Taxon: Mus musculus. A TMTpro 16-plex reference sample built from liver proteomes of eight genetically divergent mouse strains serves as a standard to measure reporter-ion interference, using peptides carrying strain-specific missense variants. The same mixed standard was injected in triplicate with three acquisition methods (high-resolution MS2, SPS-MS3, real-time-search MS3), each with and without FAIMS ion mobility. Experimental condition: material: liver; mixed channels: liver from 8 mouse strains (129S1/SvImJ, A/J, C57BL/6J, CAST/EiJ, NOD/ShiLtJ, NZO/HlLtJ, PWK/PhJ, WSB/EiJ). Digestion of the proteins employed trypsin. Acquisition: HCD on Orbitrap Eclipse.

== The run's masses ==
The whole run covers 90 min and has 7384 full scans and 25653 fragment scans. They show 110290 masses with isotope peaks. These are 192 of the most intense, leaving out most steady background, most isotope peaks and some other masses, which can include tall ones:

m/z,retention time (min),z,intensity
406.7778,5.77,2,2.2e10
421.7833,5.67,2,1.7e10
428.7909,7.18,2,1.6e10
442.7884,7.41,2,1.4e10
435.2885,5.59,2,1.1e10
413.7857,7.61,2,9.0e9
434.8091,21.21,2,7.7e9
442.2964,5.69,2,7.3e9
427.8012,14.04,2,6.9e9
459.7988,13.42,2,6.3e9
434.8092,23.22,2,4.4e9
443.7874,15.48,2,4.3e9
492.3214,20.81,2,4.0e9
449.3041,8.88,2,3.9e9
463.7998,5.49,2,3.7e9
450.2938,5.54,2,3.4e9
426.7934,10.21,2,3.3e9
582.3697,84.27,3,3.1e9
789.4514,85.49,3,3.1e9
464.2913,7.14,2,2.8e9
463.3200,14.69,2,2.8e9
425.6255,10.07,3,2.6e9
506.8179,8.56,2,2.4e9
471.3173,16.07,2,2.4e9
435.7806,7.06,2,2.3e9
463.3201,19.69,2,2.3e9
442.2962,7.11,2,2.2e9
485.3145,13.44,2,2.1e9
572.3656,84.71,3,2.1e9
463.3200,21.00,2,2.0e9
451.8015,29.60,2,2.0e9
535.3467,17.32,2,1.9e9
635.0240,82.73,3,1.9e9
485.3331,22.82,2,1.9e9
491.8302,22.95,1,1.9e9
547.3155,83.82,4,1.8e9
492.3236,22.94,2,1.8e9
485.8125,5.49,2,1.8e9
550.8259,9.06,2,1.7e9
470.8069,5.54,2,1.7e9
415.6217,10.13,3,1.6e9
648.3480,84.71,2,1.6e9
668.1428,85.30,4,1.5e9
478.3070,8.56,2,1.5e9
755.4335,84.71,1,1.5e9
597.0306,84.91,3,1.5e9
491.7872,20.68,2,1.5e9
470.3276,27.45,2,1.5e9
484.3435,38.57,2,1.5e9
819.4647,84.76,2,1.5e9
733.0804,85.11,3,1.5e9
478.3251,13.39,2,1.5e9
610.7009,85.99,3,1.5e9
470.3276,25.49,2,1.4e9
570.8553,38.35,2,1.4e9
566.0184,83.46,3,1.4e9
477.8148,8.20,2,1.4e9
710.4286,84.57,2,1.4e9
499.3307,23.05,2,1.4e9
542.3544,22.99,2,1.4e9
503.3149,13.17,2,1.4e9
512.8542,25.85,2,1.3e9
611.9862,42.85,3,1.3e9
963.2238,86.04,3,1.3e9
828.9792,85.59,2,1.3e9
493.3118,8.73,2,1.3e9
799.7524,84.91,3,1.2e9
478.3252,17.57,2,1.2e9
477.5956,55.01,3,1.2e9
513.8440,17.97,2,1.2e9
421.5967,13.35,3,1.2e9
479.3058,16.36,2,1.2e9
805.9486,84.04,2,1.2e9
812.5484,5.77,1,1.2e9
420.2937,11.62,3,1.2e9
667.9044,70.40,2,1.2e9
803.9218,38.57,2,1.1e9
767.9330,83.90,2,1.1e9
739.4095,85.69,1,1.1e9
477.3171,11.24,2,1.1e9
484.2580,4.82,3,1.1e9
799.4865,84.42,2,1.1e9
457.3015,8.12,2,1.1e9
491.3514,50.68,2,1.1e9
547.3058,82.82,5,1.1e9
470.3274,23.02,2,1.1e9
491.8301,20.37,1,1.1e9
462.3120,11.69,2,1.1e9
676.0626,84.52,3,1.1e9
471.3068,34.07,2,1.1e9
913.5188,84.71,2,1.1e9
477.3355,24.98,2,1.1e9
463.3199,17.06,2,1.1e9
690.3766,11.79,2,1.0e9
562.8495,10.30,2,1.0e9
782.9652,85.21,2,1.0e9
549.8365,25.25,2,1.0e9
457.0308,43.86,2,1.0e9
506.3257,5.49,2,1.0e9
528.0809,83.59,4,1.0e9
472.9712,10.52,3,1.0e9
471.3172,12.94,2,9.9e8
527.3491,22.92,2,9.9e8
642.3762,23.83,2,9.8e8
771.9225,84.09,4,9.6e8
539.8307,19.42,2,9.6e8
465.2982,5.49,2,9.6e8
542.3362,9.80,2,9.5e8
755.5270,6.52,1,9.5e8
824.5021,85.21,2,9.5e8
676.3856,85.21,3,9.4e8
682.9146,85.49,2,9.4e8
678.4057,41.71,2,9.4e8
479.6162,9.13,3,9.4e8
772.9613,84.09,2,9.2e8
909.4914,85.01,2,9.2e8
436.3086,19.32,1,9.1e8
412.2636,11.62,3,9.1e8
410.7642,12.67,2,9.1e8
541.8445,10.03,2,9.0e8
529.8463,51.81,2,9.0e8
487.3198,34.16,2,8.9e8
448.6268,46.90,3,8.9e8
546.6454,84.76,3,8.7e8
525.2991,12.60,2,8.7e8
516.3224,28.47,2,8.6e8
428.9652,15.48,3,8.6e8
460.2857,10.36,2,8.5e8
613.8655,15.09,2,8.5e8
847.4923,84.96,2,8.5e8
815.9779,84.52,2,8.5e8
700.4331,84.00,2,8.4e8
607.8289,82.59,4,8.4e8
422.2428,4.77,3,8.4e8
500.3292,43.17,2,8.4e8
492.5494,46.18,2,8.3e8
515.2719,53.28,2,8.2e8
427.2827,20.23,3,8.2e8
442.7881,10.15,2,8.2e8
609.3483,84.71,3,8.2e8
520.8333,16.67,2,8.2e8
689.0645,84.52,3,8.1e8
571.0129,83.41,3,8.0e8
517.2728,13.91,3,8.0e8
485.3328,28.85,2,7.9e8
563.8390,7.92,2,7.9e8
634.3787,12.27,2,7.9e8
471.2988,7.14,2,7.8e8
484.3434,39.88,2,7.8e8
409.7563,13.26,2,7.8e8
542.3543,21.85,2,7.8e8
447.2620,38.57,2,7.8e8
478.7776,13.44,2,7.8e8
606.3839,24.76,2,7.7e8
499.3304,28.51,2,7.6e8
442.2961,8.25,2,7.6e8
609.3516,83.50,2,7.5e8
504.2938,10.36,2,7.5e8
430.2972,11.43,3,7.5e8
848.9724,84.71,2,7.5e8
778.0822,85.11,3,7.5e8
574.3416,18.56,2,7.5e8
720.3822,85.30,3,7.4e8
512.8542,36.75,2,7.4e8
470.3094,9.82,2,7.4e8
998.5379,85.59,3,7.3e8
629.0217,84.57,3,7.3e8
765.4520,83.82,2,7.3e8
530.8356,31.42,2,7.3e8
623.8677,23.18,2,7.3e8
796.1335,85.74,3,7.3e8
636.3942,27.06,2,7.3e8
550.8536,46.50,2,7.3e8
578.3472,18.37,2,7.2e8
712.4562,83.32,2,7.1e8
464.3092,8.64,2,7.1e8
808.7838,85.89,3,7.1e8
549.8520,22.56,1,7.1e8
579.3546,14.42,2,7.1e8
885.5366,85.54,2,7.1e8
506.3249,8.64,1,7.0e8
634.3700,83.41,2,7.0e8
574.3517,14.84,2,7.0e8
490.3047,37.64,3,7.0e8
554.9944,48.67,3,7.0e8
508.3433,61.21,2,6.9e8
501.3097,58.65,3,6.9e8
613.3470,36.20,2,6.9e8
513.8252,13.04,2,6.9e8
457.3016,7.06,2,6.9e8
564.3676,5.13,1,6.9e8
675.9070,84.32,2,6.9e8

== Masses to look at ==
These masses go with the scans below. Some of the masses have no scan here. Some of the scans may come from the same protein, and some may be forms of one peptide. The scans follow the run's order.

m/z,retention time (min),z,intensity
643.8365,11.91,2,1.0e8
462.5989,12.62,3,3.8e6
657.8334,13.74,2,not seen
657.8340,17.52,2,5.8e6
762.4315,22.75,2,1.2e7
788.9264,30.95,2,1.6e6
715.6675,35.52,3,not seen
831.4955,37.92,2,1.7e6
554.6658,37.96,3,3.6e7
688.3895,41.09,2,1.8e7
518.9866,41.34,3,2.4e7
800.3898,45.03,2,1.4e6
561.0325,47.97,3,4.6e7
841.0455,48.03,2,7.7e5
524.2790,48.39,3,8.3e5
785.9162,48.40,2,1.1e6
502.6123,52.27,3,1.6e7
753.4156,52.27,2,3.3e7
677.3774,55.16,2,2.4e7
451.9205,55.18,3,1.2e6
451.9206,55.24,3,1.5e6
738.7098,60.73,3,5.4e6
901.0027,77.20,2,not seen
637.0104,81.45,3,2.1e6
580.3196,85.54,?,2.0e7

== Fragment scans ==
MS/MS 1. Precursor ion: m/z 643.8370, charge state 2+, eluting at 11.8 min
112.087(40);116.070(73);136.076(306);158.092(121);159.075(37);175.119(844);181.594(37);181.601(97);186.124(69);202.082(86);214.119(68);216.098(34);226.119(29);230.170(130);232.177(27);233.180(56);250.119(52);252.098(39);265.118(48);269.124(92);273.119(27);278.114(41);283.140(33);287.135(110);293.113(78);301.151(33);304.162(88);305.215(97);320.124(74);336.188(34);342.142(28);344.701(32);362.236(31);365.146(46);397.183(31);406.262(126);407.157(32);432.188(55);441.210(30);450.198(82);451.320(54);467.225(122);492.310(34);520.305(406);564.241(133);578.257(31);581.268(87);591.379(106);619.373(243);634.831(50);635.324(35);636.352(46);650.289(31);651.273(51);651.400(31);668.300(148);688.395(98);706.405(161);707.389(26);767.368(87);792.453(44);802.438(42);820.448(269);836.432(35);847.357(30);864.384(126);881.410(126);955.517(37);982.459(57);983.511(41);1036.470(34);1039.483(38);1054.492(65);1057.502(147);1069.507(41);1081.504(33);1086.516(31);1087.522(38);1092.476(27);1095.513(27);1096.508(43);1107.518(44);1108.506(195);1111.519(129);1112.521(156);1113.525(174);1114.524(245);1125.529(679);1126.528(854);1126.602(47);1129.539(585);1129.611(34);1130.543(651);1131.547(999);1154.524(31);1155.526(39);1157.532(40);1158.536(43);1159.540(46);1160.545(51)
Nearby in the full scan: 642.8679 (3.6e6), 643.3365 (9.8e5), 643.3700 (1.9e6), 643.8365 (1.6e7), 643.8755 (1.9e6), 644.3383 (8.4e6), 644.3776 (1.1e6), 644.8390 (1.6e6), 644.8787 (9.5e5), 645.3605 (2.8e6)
Plausible peptides:
1. [TMTpro]-TNVSNYER: very strong, 99%
Ions assigned: 175.119 -> y1; 304.162 -> y2; 467.225 -> y3; 581.268 -> y4; 668.300 -> y5; 767.368 -> y6; 881.410 -> y7; 441.210 -> y7(2+); 406.262 -> b1; 520.305 -> b2; 619.373 -> b3; 706.405 -> b4; 820.448 -> b5; 983.511 -> b6; 158.092 -> y1-17; 287.135 -> y2-17; 450.198 -> y3-17; 564.241 -> y4-17; 650.289 -> y5-18; 651.273 -> y5-17; 864.384 -> y7-17; 688.395 -> b4-18; 802.438 -> b5-18; 492.310 -> a2; 591.379 -> a3; 792.453 -> a5; 955.517 -> a6; 634.831 -> precursor-18(2+); 635.324 -> precursor-17(2+); 283.140 -> NVS-18 internal; 301.151 -> NVS internal; 365.146 -> SNY internal; 407.157 -> NYE internal; 112.087 -> immonium R-17; 136.076 -> immonium Y; 305.215 -> intact tag

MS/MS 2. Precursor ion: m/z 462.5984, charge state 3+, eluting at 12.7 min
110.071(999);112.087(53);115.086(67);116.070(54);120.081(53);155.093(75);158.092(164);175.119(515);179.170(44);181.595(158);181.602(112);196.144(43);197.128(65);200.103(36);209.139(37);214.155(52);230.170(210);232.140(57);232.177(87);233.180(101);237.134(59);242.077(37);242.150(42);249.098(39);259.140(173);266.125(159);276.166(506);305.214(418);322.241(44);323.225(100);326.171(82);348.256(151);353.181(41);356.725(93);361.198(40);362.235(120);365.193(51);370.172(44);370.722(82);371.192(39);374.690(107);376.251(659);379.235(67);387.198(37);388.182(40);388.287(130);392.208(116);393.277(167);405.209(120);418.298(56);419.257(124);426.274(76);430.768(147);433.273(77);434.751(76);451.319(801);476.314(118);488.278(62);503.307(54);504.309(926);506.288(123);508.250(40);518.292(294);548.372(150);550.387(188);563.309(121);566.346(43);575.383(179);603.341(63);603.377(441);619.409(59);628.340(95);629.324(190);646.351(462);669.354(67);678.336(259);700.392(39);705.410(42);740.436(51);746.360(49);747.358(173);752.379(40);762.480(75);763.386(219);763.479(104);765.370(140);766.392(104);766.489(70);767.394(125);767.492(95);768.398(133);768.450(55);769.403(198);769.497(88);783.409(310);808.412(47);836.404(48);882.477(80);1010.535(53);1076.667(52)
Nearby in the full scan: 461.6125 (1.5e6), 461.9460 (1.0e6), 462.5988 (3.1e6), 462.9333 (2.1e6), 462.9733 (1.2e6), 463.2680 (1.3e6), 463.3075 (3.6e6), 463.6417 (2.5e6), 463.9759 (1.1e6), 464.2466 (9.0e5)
Plausible peptides:
1. [TMTpro]-AQVHQLETR: very strong, 99%
Ions assigned: 175.119 -> y1; 276.166 -> y2; 405.209 -> y3; 518.292 -> y4; 646.351 -> y5; 783.409 -> y6; 392.208 -> y6(2+); 882.477 -> y7; 1010.535 -> y8; 376.251 -> b1; 504.309 -> b2; 603.377 -> b3; 740.436 -> b4; 370.722 -> b4(2+); 434.751 -> b5(2+); 158.092 -> y1-17; 259.140 -> y2-17; 387.198 -> y3-18; 388.182 -> y3-17; 628.340 -> y5-18; 629.324 -> y5-17; 348.256 -> a1; 476.314 -> a2; 575.383 -> a3; 209.139 -> VH-28 internal; 214.155 -> QL-28 internal; 237.134 -> VH internal; 242.150 -> QL internal; 266.125 -> HQ internal; 353.181 -> QLE-18 internal; 365.193 -> QVH internal; 371.192 -> QLE internal; 508.250 -> HQLE internal; 110.071 -> immonium H; 112.087 -> immonium R-17; 305.214 -> intact tag

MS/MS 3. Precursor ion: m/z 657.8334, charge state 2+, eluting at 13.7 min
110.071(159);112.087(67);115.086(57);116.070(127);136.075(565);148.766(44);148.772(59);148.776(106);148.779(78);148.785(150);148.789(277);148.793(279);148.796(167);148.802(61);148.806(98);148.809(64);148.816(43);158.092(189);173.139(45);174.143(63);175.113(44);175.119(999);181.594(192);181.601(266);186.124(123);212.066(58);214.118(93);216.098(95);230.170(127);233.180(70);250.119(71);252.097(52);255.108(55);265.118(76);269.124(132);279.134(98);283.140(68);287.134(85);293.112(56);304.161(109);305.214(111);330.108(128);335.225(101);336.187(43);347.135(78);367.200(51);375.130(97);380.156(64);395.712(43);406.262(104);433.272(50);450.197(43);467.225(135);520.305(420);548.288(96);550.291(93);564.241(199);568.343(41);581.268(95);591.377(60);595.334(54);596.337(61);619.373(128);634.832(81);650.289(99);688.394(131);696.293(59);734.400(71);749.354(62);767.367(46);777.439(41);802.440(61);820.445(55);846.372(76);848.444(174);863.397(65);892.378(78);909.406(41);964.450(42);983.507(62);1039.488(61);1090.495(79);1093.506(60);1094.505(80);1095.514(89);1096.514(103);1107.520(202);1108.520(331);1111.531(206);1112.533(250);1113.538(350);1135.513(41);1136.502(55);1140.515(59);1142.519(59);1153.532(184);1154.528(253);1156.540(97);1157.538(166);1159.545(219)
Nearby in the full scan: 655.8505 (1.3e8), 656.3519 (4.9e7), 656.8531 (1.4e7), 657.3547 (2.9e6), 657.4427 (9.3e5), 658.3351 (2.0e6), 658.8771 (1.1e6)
Relative to scan 1, the neutral mass is about 27.99 Da heavier. The peaks in common include that scan's b1, b2, b3, y1, y2, y3 and y4. Shifted by that mass: that scan's b4 to 734.400, b5 to 848.444, y5 to 696.293, y7 to 909.406.
Plausible peptides:
1. [TMTpro]-TNVS[Formyl]NYER: strong, 90%
Ions assigned: 175.119 -> y1; 304.161 -> y2; 467.225 -> y3; 581.268 -> y4; 696.293 -> y5; 909.406 -> y7; 406.262 -> b1; 520.305 -> b2; 619.373 -> b3; 734.400 -> b4; 848.444 -> b5; 158.092 -> y1-17; 287.134 -> y2-17; 450.197 -> y3-17; 564.241 -> y4-17; 892.378 -> y7-17; 591.377 -> a3; 820.445 -> a5; 112.087 -> immonium R-17; 136.075 -> immonium Y; 305.214 -> intact tag

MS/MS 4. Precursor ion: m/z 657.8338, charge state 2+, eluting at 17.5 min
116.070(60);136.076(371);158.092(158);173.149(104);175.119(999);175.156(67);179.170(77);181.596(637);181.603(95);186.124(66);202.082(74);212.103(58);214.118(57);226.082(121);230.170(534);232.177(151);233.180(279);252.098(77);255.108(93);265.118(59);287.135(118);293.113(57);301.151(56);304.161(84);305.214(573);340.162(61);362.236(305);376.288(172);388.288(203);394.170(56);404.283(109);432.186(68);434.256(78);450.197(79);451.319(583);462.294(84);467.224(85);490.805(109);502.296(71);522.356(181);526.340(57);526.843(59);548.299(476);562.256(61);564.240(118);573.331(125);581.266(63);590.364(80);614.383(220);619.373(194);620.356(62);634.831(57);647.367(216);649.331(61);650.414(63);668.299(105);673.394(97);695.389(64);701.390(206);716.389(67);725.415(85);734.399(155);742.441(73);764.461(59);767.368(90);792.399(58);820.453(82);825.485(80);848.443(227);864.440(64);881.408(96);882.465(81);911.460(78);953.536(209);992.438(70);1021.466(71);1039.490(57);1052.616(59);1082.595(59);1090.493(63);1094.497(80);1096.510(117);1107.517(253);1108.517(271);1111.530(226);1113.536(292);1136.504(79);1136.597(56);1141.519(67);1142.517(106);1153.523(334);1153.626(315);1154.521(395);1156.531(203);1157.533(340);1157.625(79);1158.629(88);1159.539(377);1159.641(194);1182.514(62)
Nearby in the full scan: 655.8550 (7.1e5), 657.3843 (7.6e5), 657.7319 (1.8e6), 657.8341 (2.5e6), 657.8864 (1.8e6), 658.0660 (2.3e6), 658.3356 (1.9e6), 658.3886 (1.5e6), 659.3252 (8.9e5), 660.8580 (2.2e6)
The same precursor as scan 3, but 4 min later. A modification may sit on another residue here, which would move the fragments between the two sites. Recurring here: scan 3's b4, b5, y1, y2, y3 and y4.
Plausible peptides:
1. [TMTpro]-T[Formyl]NVSNYER: strong, 90%
Ions assigned: 175.119 -> y1; 304.161 -> y2; 467.224 -> y3; 581.266 -> y4; 668.299 -> y5; 767.368 -> y6; 881.408 -> y7; 434.256 -> b1; 548.299 -> b2; 647.367 -> b3; 734.399 -> b4; 848.443 -> b5; 158.092 -> y1-17; 287.135 -> y2-17; 450.197 -> y3-17; 564.240 -> y4-17; 716.389 -> b4-18; 619.373 -> a3; 301.151 -> NVS internal; 136.076 -> immonium Y; 305.214 -> intact tag

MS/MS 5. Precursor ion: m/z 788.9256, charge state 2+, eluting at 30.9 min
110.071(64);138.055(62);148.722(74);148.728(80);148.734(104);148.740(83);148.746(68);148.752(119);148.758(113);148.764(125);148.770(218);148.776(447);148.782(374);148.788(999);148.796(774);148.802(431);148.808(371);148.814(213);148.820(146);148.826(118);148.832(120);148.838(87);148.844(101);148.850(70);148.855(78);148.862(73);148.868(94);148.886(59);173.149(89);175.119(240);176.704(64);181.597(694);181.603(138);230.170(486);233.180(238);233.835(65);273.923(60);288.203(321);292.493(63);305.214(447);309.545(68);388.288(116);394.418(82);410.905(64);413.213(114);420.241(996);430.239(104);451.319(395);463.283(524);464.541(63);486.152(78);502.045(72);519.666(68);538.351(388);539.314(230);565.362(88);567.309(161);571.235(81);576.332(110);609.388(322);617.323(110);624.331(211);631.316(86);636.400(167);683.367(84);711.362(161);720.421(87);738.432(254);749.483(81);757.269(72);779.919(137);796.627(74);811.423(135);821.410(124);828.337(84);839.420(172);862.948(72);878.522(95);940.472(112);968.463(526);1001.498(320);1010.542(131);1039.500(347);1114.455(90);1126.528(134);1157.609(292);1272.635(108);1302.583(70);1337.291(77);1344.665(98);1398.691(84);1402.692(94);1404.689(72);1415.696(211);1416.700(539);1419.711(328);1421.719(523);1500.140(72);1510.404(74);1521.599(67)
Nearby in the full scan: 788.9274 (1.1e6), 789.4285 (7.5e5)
Plausible peptides:
1. [TMTpro]-DFGSQEASK[TMTpro]: very strong, 99%
Ions assigned: 451.319 -> y1; 538.351 -> y2; 609.388 -> y3; 738.432 -> y4; 1010.542 -> y7; 1157.609 -> y8; 420.241 -> b1; 567.309 -> b2; 624.331 -> b3; 711.362 -> b4; 839.420 -> b5; 968.463 -> b6; 1039.500 -> b7; 1126.528 -> b8; 720.421 -> y4-18; 821.410 -> b5-18; 539.314 -> a2; 683.367 -> a4; 811.423 -> a5; 940.472 -> a6; 779.919 -> precursor-18(2+); 305.214 -> intact tag
Probably co-isolated: [TMTpro]-GVDLQESNPASR (2+, m/z 788.92): 175.119 -> y1; 430.239 -> y4; 576.332 -> b3; 631.316 -> y6; 1001.498 -> y9

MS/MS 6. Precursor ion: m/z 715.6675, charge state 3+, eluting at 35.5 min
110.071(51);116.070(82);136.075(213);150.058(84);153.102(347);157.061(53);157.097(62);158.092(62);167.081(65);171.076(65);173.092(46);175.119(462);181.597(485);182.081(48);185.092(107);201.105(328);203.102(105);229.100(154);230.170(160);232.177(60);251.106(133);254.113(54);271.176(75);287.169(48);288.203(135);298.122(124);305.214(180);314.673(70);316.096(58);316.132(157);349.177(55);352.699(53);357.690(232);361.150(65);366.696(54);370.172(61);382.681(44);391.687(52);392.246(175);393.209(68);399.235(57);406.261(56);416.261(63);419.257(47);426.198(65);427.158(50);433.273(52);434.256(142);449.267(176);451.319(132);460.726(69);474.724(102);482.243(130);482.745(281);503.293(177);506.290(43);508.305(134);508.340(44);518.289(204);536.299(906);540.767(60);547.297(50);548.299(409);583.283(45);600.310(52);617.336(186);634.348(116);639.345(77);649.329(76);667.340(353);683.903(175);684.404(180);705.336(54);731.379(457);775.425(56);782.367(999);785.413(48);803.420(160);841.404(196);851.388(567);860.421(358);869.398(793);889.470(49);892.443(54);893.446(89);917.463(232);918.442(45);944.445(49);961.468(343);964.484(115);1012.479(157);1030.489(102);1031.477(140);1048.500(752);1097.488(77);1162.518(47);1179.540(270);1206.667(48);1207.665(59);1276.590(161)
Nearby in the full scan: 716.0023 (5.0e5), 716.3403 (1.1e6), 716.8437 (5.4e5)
Plausible peptides:
1. [TMTpro]-SGSMDSPMSTENNSQLR: very strong, 99%
Ions assigned: 175.119 -> y1; 288.203 -> y2; 416.261 -> y3; 503.293 -> y4; 617.336 -> y5; 731.379 -> y6; 860.421 -> y7; 961.468 -> y8; 1048.500 -> y9; 1179.540 -> y10; 1276.590 -> y11; 392.246 -> b1; 449.267 -> b2; 536.299 -> b3; 667.340 -> b4; 782.367 -> b5; 869.398 -> b6; 1097.488 -> b8; 158.092 -> y1-17; 271.176 -> y2-17; 399.235 -> y3-17; 600.310 -> y5-17; 944.445 -> y8-17; 1030.489 -> y9-18; 1031.477 -> y9-17; 1162.518 -> y10-17; 518.289 -> b3-18; 649.329 -> b4-18; 851.388 -> b6-18; 508.305 -> a3; 639.345 -> a4; 841.404 -> a6; 157.097 -> SP-28 internal; 167.081 -> SP-18 internal; 185.092 -> SP internal; 201.105 -> PM-28 internal; 229.100 -> PM internal; 298.122 -> SPM-18 internal; 316.132 -> SPM internal; 305.214 -> intact tag

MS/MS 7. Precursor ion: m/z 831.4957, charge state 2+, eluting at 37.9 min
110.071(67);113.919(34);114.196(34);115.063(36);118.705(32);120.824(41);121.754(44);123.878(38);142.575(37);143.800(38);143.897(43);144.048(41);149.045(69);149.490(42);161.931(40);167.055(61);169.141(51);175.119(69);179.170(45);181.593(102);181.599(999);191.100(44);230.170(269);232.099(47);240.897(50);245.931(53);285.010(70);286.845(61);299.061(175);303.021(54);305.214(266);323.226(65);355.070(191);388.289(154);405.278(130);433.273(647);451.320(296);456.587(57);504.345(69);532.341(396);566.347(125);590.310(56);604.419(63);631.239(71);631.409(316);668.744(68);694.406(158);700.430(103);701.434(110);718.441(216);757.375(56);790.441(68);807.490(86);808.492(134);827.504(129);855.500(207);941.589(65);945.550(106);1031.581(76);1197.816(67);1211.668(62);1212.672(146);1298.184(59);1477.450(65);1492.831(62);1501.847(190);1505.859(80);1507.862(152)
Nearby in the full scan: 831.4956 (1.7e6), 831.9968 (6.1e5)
Plausible peptides:
1. [TMTpro]-QVVSHLQDK[TMTpro]: very strong, 99%
Ions assigned: 451.320 -> y1; 566.347 -> y2; 694.406 -> y3; 807.490 -> y4; 1031.581 -> y6; 433.273 -> b1; 532.341 -> b2; 631.409 -> b3; 718.441 -> b4; 855.500 -> b5; 1211.668 -> b8; 700.430 -> b4-18; 405.278 -> a1; 504.345 -> a2; 827.504 -> a5; 110.071 -> immonium H; 305.214 -> intact tag

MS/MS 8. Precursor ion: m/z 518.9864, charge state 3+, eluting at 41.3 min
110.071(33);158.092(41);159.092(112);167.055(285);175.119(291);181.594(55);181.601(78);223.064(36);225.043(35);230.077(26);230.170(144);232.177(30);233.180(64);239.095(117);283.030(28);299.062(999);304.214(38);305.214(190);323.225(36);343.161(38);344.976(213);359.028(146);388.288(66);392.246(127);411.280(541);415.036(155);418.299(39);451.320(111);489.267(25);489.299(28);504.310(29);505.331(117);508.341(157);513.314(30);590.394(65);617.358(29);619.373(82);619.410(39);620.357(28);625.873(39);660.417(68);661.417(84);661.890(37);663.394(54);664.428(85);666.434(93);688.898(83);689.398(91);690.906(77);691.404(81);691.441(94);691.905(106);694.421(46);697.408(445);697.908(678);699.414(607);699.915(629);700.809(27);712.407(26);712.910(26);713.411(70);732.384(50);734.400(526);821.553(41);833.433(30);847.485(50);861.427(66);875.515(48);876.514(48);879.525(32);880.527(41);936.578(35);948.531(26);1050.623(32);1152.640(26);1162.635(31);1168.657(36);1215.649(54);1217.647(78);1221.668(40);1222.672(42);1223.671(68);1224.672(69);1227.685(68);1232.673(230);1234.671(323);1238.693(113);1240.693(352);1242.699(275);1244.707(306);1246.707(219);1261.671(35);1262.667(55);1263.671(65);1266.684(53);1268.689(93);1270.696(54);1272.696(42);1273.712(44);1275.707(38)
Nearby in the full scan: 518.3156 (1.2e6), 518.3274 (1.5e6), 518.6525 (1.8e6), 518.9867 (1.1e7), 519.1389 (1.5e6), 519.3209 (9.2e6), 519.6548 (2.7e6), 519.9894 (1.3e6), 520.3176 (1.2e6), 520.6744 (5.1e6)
Plausible peptides:
1. [TMTpro]-SLNDITK[TMTpro]R: very strong, 99%
Ions assigned: 175.119 -> y1; 304.214 -> y2(2+); 821.553 -> y4; 411.280 -> y4(2+); 936.578 -> y5; 1050.623 -> y6; 392.246 -> b1; 505.331 -> b2; 619.373 -> b3; 734.400 -> b4; 847.485 -> b5; 948.531 -> b6; 158.092 -> y1-17; 590.394 -> y2-17; 691.441 -> y3-17; 513.314 -> precursor-17(3+); 305.214 -> intact tag

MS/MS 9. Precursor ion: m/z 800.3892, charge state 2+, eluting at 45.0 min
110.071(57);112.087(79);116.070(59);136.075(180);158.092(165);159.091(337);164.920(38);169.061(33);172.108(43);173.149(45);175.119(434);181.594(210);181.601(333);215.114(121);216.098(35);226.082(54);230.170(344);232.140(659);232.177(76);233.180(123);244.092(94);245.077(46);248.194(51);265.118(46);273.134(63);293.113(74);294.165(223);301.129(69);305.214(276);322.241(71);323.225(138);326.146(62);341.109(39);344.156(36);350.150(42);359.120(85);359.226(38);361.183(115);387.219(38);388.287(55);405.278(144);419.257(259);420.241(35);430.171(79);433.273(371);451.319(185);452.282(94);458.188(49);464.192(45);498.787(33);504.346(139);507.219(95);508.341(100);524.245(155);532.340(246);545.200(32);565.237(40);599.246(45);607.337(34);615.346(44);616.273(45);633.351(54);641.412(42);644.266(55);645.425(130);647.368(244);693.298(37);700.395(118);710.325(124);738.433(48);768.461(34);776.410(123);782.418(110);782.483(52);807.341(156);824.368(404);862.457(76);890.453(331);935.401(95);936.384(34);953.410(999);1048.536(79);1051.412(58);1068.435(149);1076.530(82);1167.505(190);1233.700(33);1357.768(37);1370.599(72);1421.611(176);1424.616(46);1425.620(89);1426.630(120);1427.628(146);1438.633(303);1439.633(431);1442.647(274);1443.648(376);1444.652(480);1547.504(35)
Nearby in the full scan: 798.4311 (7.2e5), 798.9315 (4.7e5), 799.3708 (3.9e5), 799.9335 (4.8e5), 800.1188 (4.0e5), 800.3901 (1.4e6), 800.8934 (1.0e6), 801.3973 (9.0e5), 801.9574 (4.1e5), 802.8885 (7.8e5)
Plausible peptides:
1. [TMTpro]-QVDENWYEGR: very strong, 99%
Ions assigned: 175.119 -> y1; 232.140 -> y2; 361.183 -> y3; 524.245 -> y4; 710.325 -> y5; 824.368 -> y6; 953.410 -> y7; 1068.435 -> y8; 1167.505 -> y9; 433.273 -> b1; 532.340 -> b2; 647.368 -> b3; 776.410 -> b4; 890.453 -> b5; 1076.530 -> b6; 158.092 -> y1-17; 215.114 -> y2-17; 344.156 -> y3-17; 507.219 -> y4-17; 693.298 -> y5-17; 807.341 -> y6-17; 935.401 -> y7-18; 936.384 -> y7-17; 1051.412 -> y8-17; 405.278 -> a1; 504.346 -> a2; 862.457 -> a5; 1048.536 -> a6; 216.098 -> EN-28 internal; 226.082 -> EN-18 internal; 244.092 -> EN internal; 245.077 -> DE internal; 265.118 -> YE-28 internal; 273.134 -> NW-28 internal; 293.113 -> YE internal; 301.129 -> NW internal; 341.109 -> DEN-18 internal; 350.150 -> WY internal; 359.120 -> DEN internal; 430.171 -> ENW internal; 458.188 -> VDEN internal; 464.192 -> NWY internal; 545.200 -> DENW internal; 112.087 -> immonium R-17; 136.075 -> immonium Y; 159.091 -> immonium W; 305.214 -> intact tag

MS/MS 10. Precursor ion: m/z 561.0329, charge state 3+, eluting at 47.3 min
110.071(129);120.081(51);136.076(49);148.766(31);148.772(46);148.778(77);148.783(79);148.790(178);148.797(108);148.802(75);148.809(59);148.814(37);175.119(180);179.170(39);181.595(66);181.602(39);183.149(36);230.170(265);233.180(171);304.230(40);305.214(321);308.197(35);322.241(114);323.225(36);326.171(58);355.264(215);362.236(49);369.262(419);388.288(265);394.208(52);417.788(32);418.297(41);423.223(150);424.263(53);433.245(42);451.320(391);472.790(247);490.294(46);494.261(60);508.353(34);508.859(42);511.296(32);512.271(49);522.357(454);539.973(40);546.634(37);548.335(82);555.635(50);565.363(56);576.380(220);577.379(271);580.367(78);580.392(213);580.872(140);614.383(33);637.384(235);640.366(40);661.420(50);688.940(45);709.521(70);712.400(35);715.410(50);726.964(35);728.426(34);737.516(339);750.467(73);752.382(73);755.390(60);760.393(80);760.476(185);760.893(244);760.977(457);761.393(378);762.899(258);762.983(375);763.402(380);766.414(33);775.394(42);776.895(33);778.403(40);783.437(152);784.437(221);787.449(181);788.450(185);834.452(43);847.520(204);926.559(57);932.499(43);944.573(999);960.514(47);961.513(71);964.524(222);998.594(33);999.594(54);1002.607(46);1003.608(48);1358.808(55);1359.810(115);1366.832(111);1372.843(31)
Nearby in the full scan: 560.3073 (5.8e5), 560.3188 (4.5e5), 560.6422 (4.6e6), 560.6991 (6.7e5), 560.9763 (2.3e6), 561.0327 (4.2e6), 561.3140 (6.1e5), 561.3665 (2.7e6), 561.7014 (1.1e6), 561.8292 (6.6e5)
Plausible peptides:
1. [TMTpro]-K[TMTpro]PPLDAK[TMTpro]: very strong, 99%
Ions assigned: 451.320 -> y1; 522.357 -> y2; 637.384 -> y3; 750.467 -> y4; 847.520 -> y5; 424.263 -> y5(2+); 944.573 -> y6; 472.790 -> y6(2+); 737.516 -> b1; 369.262 -> b1(2+); 417.788 -> b2(2+); 580.367 -> b5(2+); 926.559 -> y6-18; 709.521 -> a1; 308.197 -> PPL internal; 326.171 -> PLD internal; 423.223 -> PPLD internal; 494.261 -> PPLDA internal; 305.214 -> intact tag

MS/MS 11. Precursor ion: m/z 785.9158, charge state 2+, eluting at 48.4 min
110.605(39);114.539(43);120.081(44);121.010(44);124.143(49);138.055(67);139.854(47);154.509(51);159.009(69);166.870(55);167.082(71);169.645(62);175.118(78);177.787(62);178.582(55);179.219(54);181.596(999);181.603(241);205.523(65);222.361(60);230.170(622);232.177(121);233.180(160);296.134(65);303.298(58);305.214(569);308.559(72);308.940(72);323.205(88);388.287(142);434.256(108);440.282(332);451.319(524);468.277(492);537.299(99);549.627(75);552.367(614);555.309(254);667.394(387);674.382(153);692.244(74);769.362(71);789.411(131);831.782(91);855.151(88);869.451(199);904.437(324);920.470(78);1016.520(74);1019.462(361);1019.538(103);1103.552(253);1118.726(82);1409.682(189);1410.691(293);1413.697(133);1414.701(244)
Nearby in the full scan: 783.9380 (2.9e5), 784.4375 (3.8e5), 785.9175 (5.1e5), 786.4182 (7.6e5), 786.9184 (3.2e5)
Plausible peptides:
1. [TMTpro]-YSFSDDTK[TMTpro]: very strong, 99%
Ions assigned: 451.319 -> y1; 552.367 -> y2; 667.394 -> y3; 869.451 -> y5; 1016.520 -> y6; 1103.552 -> y7; 468.277 -> b1; 555.309 -> b2; 789.411 -> b4; 904.437 -> b5; 1019.462 -> b6; 537.299 -> b2-18; 440.282 -> a1; 674.382 -> a3; 120.081 -> immonium F; 305.214 -> intact tag

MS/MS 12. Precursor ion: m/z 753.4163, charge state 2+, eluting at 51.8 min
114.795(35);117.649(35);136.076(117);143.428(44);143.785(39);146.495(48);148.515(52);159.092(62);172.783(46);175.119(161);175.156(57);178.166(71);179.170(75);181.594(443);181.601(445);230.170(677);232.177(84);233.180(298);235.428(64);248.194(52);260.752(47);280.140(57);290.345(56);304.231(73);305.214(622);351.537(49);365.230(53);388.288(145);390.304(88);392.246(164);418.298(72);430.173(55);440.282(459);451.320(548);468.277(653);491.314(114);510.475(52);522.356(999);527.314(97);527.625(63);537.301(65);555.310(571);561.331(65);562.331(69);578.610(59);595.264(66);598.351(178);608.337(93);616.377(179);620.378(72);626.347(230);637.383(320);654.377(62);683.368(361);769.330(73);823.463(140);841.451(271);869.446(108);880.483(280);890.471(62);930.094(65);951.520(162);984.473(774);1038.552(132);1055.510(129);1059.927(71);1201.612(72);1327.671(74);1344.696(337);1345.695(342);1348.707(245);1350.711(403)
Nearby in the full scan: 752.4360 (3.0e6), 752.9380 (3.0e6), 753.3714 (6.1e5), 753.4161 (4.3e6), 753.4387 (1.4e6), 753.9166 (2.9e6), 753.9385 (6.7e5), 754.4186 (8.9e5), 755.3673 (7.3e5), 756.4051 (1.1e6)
Plausible peptides:
1. [TMTpro]-YSAGWDAK[TMTpro]: very strong, 99%
Ions assigned: 451.320 -> y1; 522.356 -> y2; 637.383 -> y3; 823.463 -> y4; 880.483 -> y5; 951.520 -> y6; 1038.552 -> y7; 468.277 -> b1; 555.310 -> b2; 626.347 -> b3; 683.368 -> b4; 869.446 -> b5; 984.473 -> b6; 1055.510 -> b7; 537.301 -> b2-18; 608.337 -> b3-18; 440.282 -> a1; 527.314 -> a2; 598.351 -> a3; 841.451 -> a5; 430.173 -> AGWD internal; 136.076 -> immonium Y; 159.092 -> immonium W; 305.214 -> intact tag

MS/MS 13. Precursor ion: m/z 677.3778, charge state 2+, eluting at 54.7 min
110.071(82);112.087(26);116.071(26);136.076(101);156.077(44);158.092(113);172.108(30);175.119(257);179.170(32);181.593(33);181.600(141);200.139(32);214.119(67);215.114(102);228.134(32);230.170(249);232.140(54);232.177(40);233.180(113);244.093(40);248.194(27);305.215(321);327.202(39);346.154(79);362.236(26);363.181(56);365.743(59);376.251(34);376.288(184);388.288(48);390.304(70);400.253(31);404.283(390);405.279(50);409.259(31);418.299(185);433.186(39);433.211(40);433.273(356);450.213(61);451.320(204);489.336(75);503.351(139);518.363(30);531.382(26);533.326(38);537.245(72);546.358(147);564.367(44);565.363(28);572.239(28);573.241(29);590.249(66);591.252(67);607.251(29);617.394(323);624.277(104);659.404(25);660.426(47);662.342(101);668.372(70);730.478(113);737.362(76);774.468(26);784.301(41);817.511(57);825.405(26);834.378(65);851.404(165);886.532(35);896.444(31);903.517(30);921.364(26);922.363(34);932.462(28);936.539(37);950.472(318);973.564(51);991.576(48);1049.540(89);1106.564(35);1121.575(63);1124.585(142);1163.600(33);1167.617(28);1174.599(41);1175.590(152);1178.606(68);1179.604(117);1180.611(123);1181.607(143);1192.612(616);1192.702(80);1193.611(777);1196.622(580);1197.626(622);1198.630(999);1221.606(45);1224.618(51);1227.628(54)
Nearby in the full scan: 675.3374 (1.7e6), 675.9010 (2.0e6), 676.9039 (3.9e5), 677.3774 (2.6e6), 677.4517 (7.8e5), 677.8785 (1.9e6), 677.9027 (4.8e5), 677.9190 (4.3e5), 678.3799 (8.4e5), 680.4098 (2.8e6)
Plausible peptides:
1. [TMTpro]-VVNISSSMGR: very strong, 99%
Ions assigned: 175.119 -> y1; 232.140 -> y2; 363.181 -> y3; 450.213 -> y4; 537.245 -> y5; 624.277 -> y6; 737.362 -> y7; 851.404 -> y8; 950.472 -> y9; 404.283 -> b1; 503.351 -> b2; 617.394 -> b3; 730.478 -> b4; 817.511 -> b5; 991.576 -> b7; 158.092 -> y1-17; 215.114 -> y2-17; 346.154 -> y3-17; 433.186 -> y4-17; 607.251 -> y6-17; 834.378 -> y8-17; 932.462 -> y9-18; 886.532 -> b6-18; 973.564 -> b7-18; 376.288 -> a1; 668.372 -> precursor-18(2+); 327.202 -> VNI internal; 112.087 -> immonium R-17; 305.215 -> intact tag

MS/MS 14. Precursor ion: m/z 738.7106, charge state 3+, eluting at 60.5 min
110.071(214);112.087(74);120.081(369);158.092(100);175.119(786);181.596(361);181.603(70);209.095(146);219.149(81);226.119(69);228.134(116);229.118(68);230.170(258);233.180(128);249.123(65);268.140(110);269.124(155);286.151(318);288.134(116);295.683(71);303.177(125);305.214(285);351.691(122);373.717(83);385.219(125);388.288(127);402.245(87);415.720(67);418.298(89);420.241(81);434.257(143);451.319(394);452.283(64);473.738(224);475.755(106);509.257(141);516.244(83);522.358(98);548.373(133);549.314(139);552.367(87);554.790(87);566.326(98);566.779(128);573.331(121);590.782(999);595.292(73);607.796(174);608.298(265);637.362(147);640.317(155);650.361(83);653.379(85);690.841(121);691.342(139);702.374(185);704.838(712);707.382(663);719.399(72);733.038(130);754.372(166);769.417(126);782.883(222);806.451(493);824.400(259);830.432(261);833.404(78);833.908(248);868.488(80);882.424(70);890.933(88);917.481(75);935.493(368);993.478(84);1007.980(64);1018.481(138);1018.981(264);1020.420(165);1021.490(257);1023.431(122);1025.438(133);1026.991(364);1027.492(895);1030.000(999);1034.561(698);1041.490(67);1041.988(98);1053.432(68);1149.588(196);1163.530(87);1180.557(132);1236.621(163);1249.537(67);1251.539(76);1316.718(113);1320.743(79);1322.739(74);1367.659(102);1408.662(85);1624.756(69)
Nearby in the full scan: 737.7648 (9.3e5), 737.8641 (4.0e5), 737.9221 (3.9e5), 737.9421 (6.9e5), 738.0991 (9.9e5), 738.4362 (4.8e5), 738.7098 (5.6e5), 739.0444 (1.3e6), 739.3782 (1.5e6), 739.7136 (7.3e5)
Plausible peptides:
1. [TMTpro]-EREQMSDVEVGTFVQR: very strong, 99%
Ions assigned: 175.119 -> y1; 303.177 -> y2; 402.245 -> y3; 549.314 -> y4; 650.361 -> y5; 707.382 -> y6; 806.451 -> y7; 935.493 -> y8; 1034.561 -> y9; 1149.588 -> y10; 1236.621 -> y11; 1367.659 -> y12; 1624.756 -> y14; 890.933 -> y15(2+); 434.257 -> b1; 295.683 -> b2(2+); 719.399 -> b3; 1180.557 -> b7; 590.782 -> b7(2+); 640.317 -> b8(2+); 1408.662 -> b9; 704.838 -> b9(2+); 754.372 -> b10(2+); 782.883 -> b11(2+); 833.404 -> b12(2+); 158.092 -> y1-17; 286.151 -> y2-17; 385.219 -> y3-17; 917.481 -> y8-18; 566.779 -> y10-17(2+); 882.424 -> y15-17(2+); 573.331 -> b2-17; 702.374 -> b3-17; 351.691 -> b3-17(2+); 830.432 -> b4-17; 415.720 -> b4-17(2+); 1163.530 -> b7-17; 824.400 -> b12-18(2+); 733.038 -> precursor-17(3+); 228.134 -> VQ internal; 229.118 -> VE internal; 249.123 -> TF internal; 112.087 -> immonium R-17; 120.081 -> immonium F; 305.214 -> intact tag

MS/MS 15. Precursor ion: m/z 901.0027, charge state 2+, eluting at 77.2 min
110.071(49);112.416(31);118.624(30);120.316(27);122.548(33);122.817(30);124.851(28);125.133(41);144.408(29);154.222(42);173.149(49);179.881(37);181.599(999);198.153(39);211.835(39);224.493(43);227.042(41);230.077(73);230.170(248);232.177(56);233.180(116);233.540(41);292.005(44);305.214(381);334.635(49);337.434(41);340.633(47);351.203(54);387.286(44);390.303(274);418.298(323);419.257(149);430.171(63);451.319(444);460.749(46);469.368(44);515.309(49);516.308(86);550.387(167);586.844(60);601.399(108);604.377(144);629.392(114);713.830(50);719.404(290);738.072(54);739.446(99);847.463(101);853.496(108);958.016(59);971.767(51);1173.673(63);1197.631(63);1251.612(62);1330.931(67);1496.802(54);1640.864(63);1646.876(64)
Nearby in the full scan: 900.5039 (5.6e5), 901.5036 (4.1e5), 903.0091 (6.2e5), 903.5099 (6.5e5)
Plausible peptides:
1. [TMTpro]-LWDQTSSEVK[TMTpro]: very strong, 99%
Ions assigned: 451.319 -> y1; 550.387 -> y2; 853.496 -> y5; 1197.631 -> y8; 418.298 -> b1; 604.377 -> b2; 719.404 -> b3; 847.463 -> b4; 1251.612 -> b8; 390.303 -> a1; 430.171 -> WDQ internal; 305.214 -> intact tag

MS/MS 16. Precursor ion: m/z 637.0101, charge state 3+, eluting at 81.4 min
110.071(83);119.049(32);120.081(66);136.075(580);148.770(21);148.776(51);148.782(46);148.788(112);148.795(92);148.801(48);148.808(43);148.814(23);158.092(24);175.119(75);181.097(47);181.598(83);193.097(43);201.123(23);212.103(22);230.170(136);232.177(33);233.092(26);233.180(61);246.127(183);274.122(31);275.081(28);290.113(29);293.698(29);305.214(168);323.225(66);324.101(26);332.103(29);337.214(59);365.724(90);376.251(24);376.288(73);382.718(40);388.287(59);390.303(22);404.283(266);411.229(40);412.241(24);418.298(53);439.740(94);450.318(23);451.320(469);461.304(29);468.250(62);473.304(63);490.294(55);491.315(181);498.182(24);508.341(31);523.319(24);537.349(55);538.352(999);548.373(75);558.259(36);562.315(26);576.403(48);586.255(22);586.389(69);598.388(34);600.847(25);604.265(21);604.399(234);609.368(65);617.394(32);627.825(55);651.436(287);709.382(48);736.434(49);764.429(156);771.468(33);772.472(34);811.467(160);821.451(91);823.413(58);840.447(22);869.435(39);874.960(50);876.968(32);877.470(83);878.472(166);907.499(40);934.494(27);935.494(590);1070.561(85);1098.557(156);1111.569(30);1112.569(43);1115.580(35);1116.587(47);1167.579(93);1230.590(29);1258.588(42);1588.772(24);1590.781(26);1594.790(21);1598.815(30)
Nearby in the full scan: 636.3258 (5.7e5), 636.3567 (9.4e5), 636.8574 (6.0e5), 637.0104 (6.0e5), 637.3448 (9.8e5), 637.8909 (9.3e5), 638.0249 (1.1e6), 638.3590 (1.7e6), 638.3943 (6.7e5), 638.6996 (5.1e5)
Plausible peptides:
1. [TMTpro]-VSLC[Carbamidomethyl]GGGYC[Carbamidomethyl]ISK[TMTpro]: very strong, 99%
Ions assigned: 451.320 -> y1; 538.352 -> y2; 651.436 -> y3; 811.467 -> y4; 404.283 -> b1; 491.315 -> b2; 604.399 -> b3; 764.429 -> b4; 821.451 -> b5; 878.472 -> b6; 935.494 -> b7; 1098.557 -> b8; 1258.588 -> b9; 1070.561 -> y7-18; 473.304 -> b2-18; 586.389 -> b3-18; 376.288 -> a1; 576.403 -> a3; 736.434 -> a4; 907.499 -> a7; 1230.590 -> a9; 201.123 -> SL internal; 246.127 -> LC[Carbamidomethyl]-28 internal; 274.122 -> LC[Carbamidomethyl] internal; 275.081 -> C[Carbamidomethyl]GG internal; 324.101 -> YC[Carbamidomethyl] internal; 332.103 -> C[Carbamidomethyl]GGG internal; 136.075 -> immonium Y; 305.214 -> intact tag

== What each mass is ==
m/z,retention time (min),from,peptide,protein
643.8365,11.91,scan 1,[TMTpro]-TNVSNYER,Rdh7
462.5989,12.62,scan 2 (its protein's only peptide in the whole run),[TMTpro]-AQVHQLETR,Fgl1 (rests on one peptide)
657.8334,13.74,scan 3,[TMTpro]-TNVS[Formyl]NYER,Rdh7
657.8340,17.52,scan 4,[TMTpro]-T[Formyl]NVSNYER,Rdh7
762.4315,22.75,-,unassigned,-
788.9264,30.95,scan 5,[TMTpro]-DFGSQEASK[TMTpro],Vwa5a
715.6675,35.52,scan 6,[TMTpro]-SGSMDSPMSTENNSQLR,Vwa5a
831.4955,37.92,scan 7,[TMTpro]-QVVSHLQDK[TMTpro],Rdh7 (or a close relative)
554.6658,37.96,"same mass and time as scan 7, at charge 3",[TMTpro]-QVVSHLQDK[TMTpro],Rdh7 (or a close relative)
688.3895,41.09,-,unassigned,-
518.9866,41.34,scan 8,[TMTpro]-SLNDITK[TMTpro]R,Atp5po
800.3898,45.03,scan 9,[TMTpro]-QVDENWYEGR,Sorbs1
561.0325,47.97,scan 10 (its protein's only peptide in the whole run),[TMTpro]-K[TMTpro]PPLDAK[TMTpro],Gsta2 (rests on one peptide)
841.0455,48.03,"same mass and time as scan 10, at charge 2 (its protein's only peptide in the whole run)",[TMTpro]-K[TMTpro]PPLDAK[TMTpro],Gsta2 (rests on one peptide)
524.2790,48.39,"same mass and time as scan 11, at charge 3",[TMTpro]-YSFSDDTK[TMTpro],Sorbs1
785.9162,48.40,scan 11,[TMTpro]-YSFSDDTK[TMTpro],Sorbs1
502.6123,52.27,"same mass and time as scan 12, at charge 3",[TMTpro]-YSAGWDAK[TMTpro],Rdh7 (or a close relative)
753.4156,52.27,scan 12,[TMTpro]-YSAGWDAK[TMTpro],Rdh7 (or a close relative)
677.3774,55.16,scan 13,[TMTpro]-VVNISSSMGR,Rdh7
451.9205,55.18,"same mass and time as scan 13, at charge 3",[TMTpro]-VVNISSSMGR,Rdh7
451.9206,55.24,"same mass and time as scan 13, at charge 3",[TMTpro]-VVNISSSMGR,Rdh7
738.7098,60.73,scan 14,[TMTpro]-EREQMSDVEVGTFVQR,Echdc2
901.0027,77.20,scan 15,[TMTpro]-LWDQTSSEVK[TMTpro],Rdh7
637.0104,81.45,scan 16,[TMTpro]-VSLC[Carbamidomethyl]GGGYC[Carbamidomethyl]ISK[TMTpro],Rdh7
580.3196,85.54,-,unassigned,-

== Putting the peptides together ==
- Scans 1, 3, 4, 7, 12, 13, 15 and 16: 6 peptides of Retinol dehydrogenase 7 (Rdh7, O88451). These scans cover residues 22-30, 158-179, 210-217, 225-234 and 280-287 of its 316 residues. 2 of the peptides could also come from a close relative.
- Scans 5 and 6: 2 peptides of von Willebrand factor A domain-containing protein 5A (Vwa5a, Q99KC8). These scans cover residues 289-305 and 558-566 of its 793 residues.
- Scans 9 and 11: 2 peptides of Sorbin and SH3 domain-containing protein 1 (Sorbs1, Q62417). These scans cover residues 253-260 and 1155-1164 of its 1290 residues.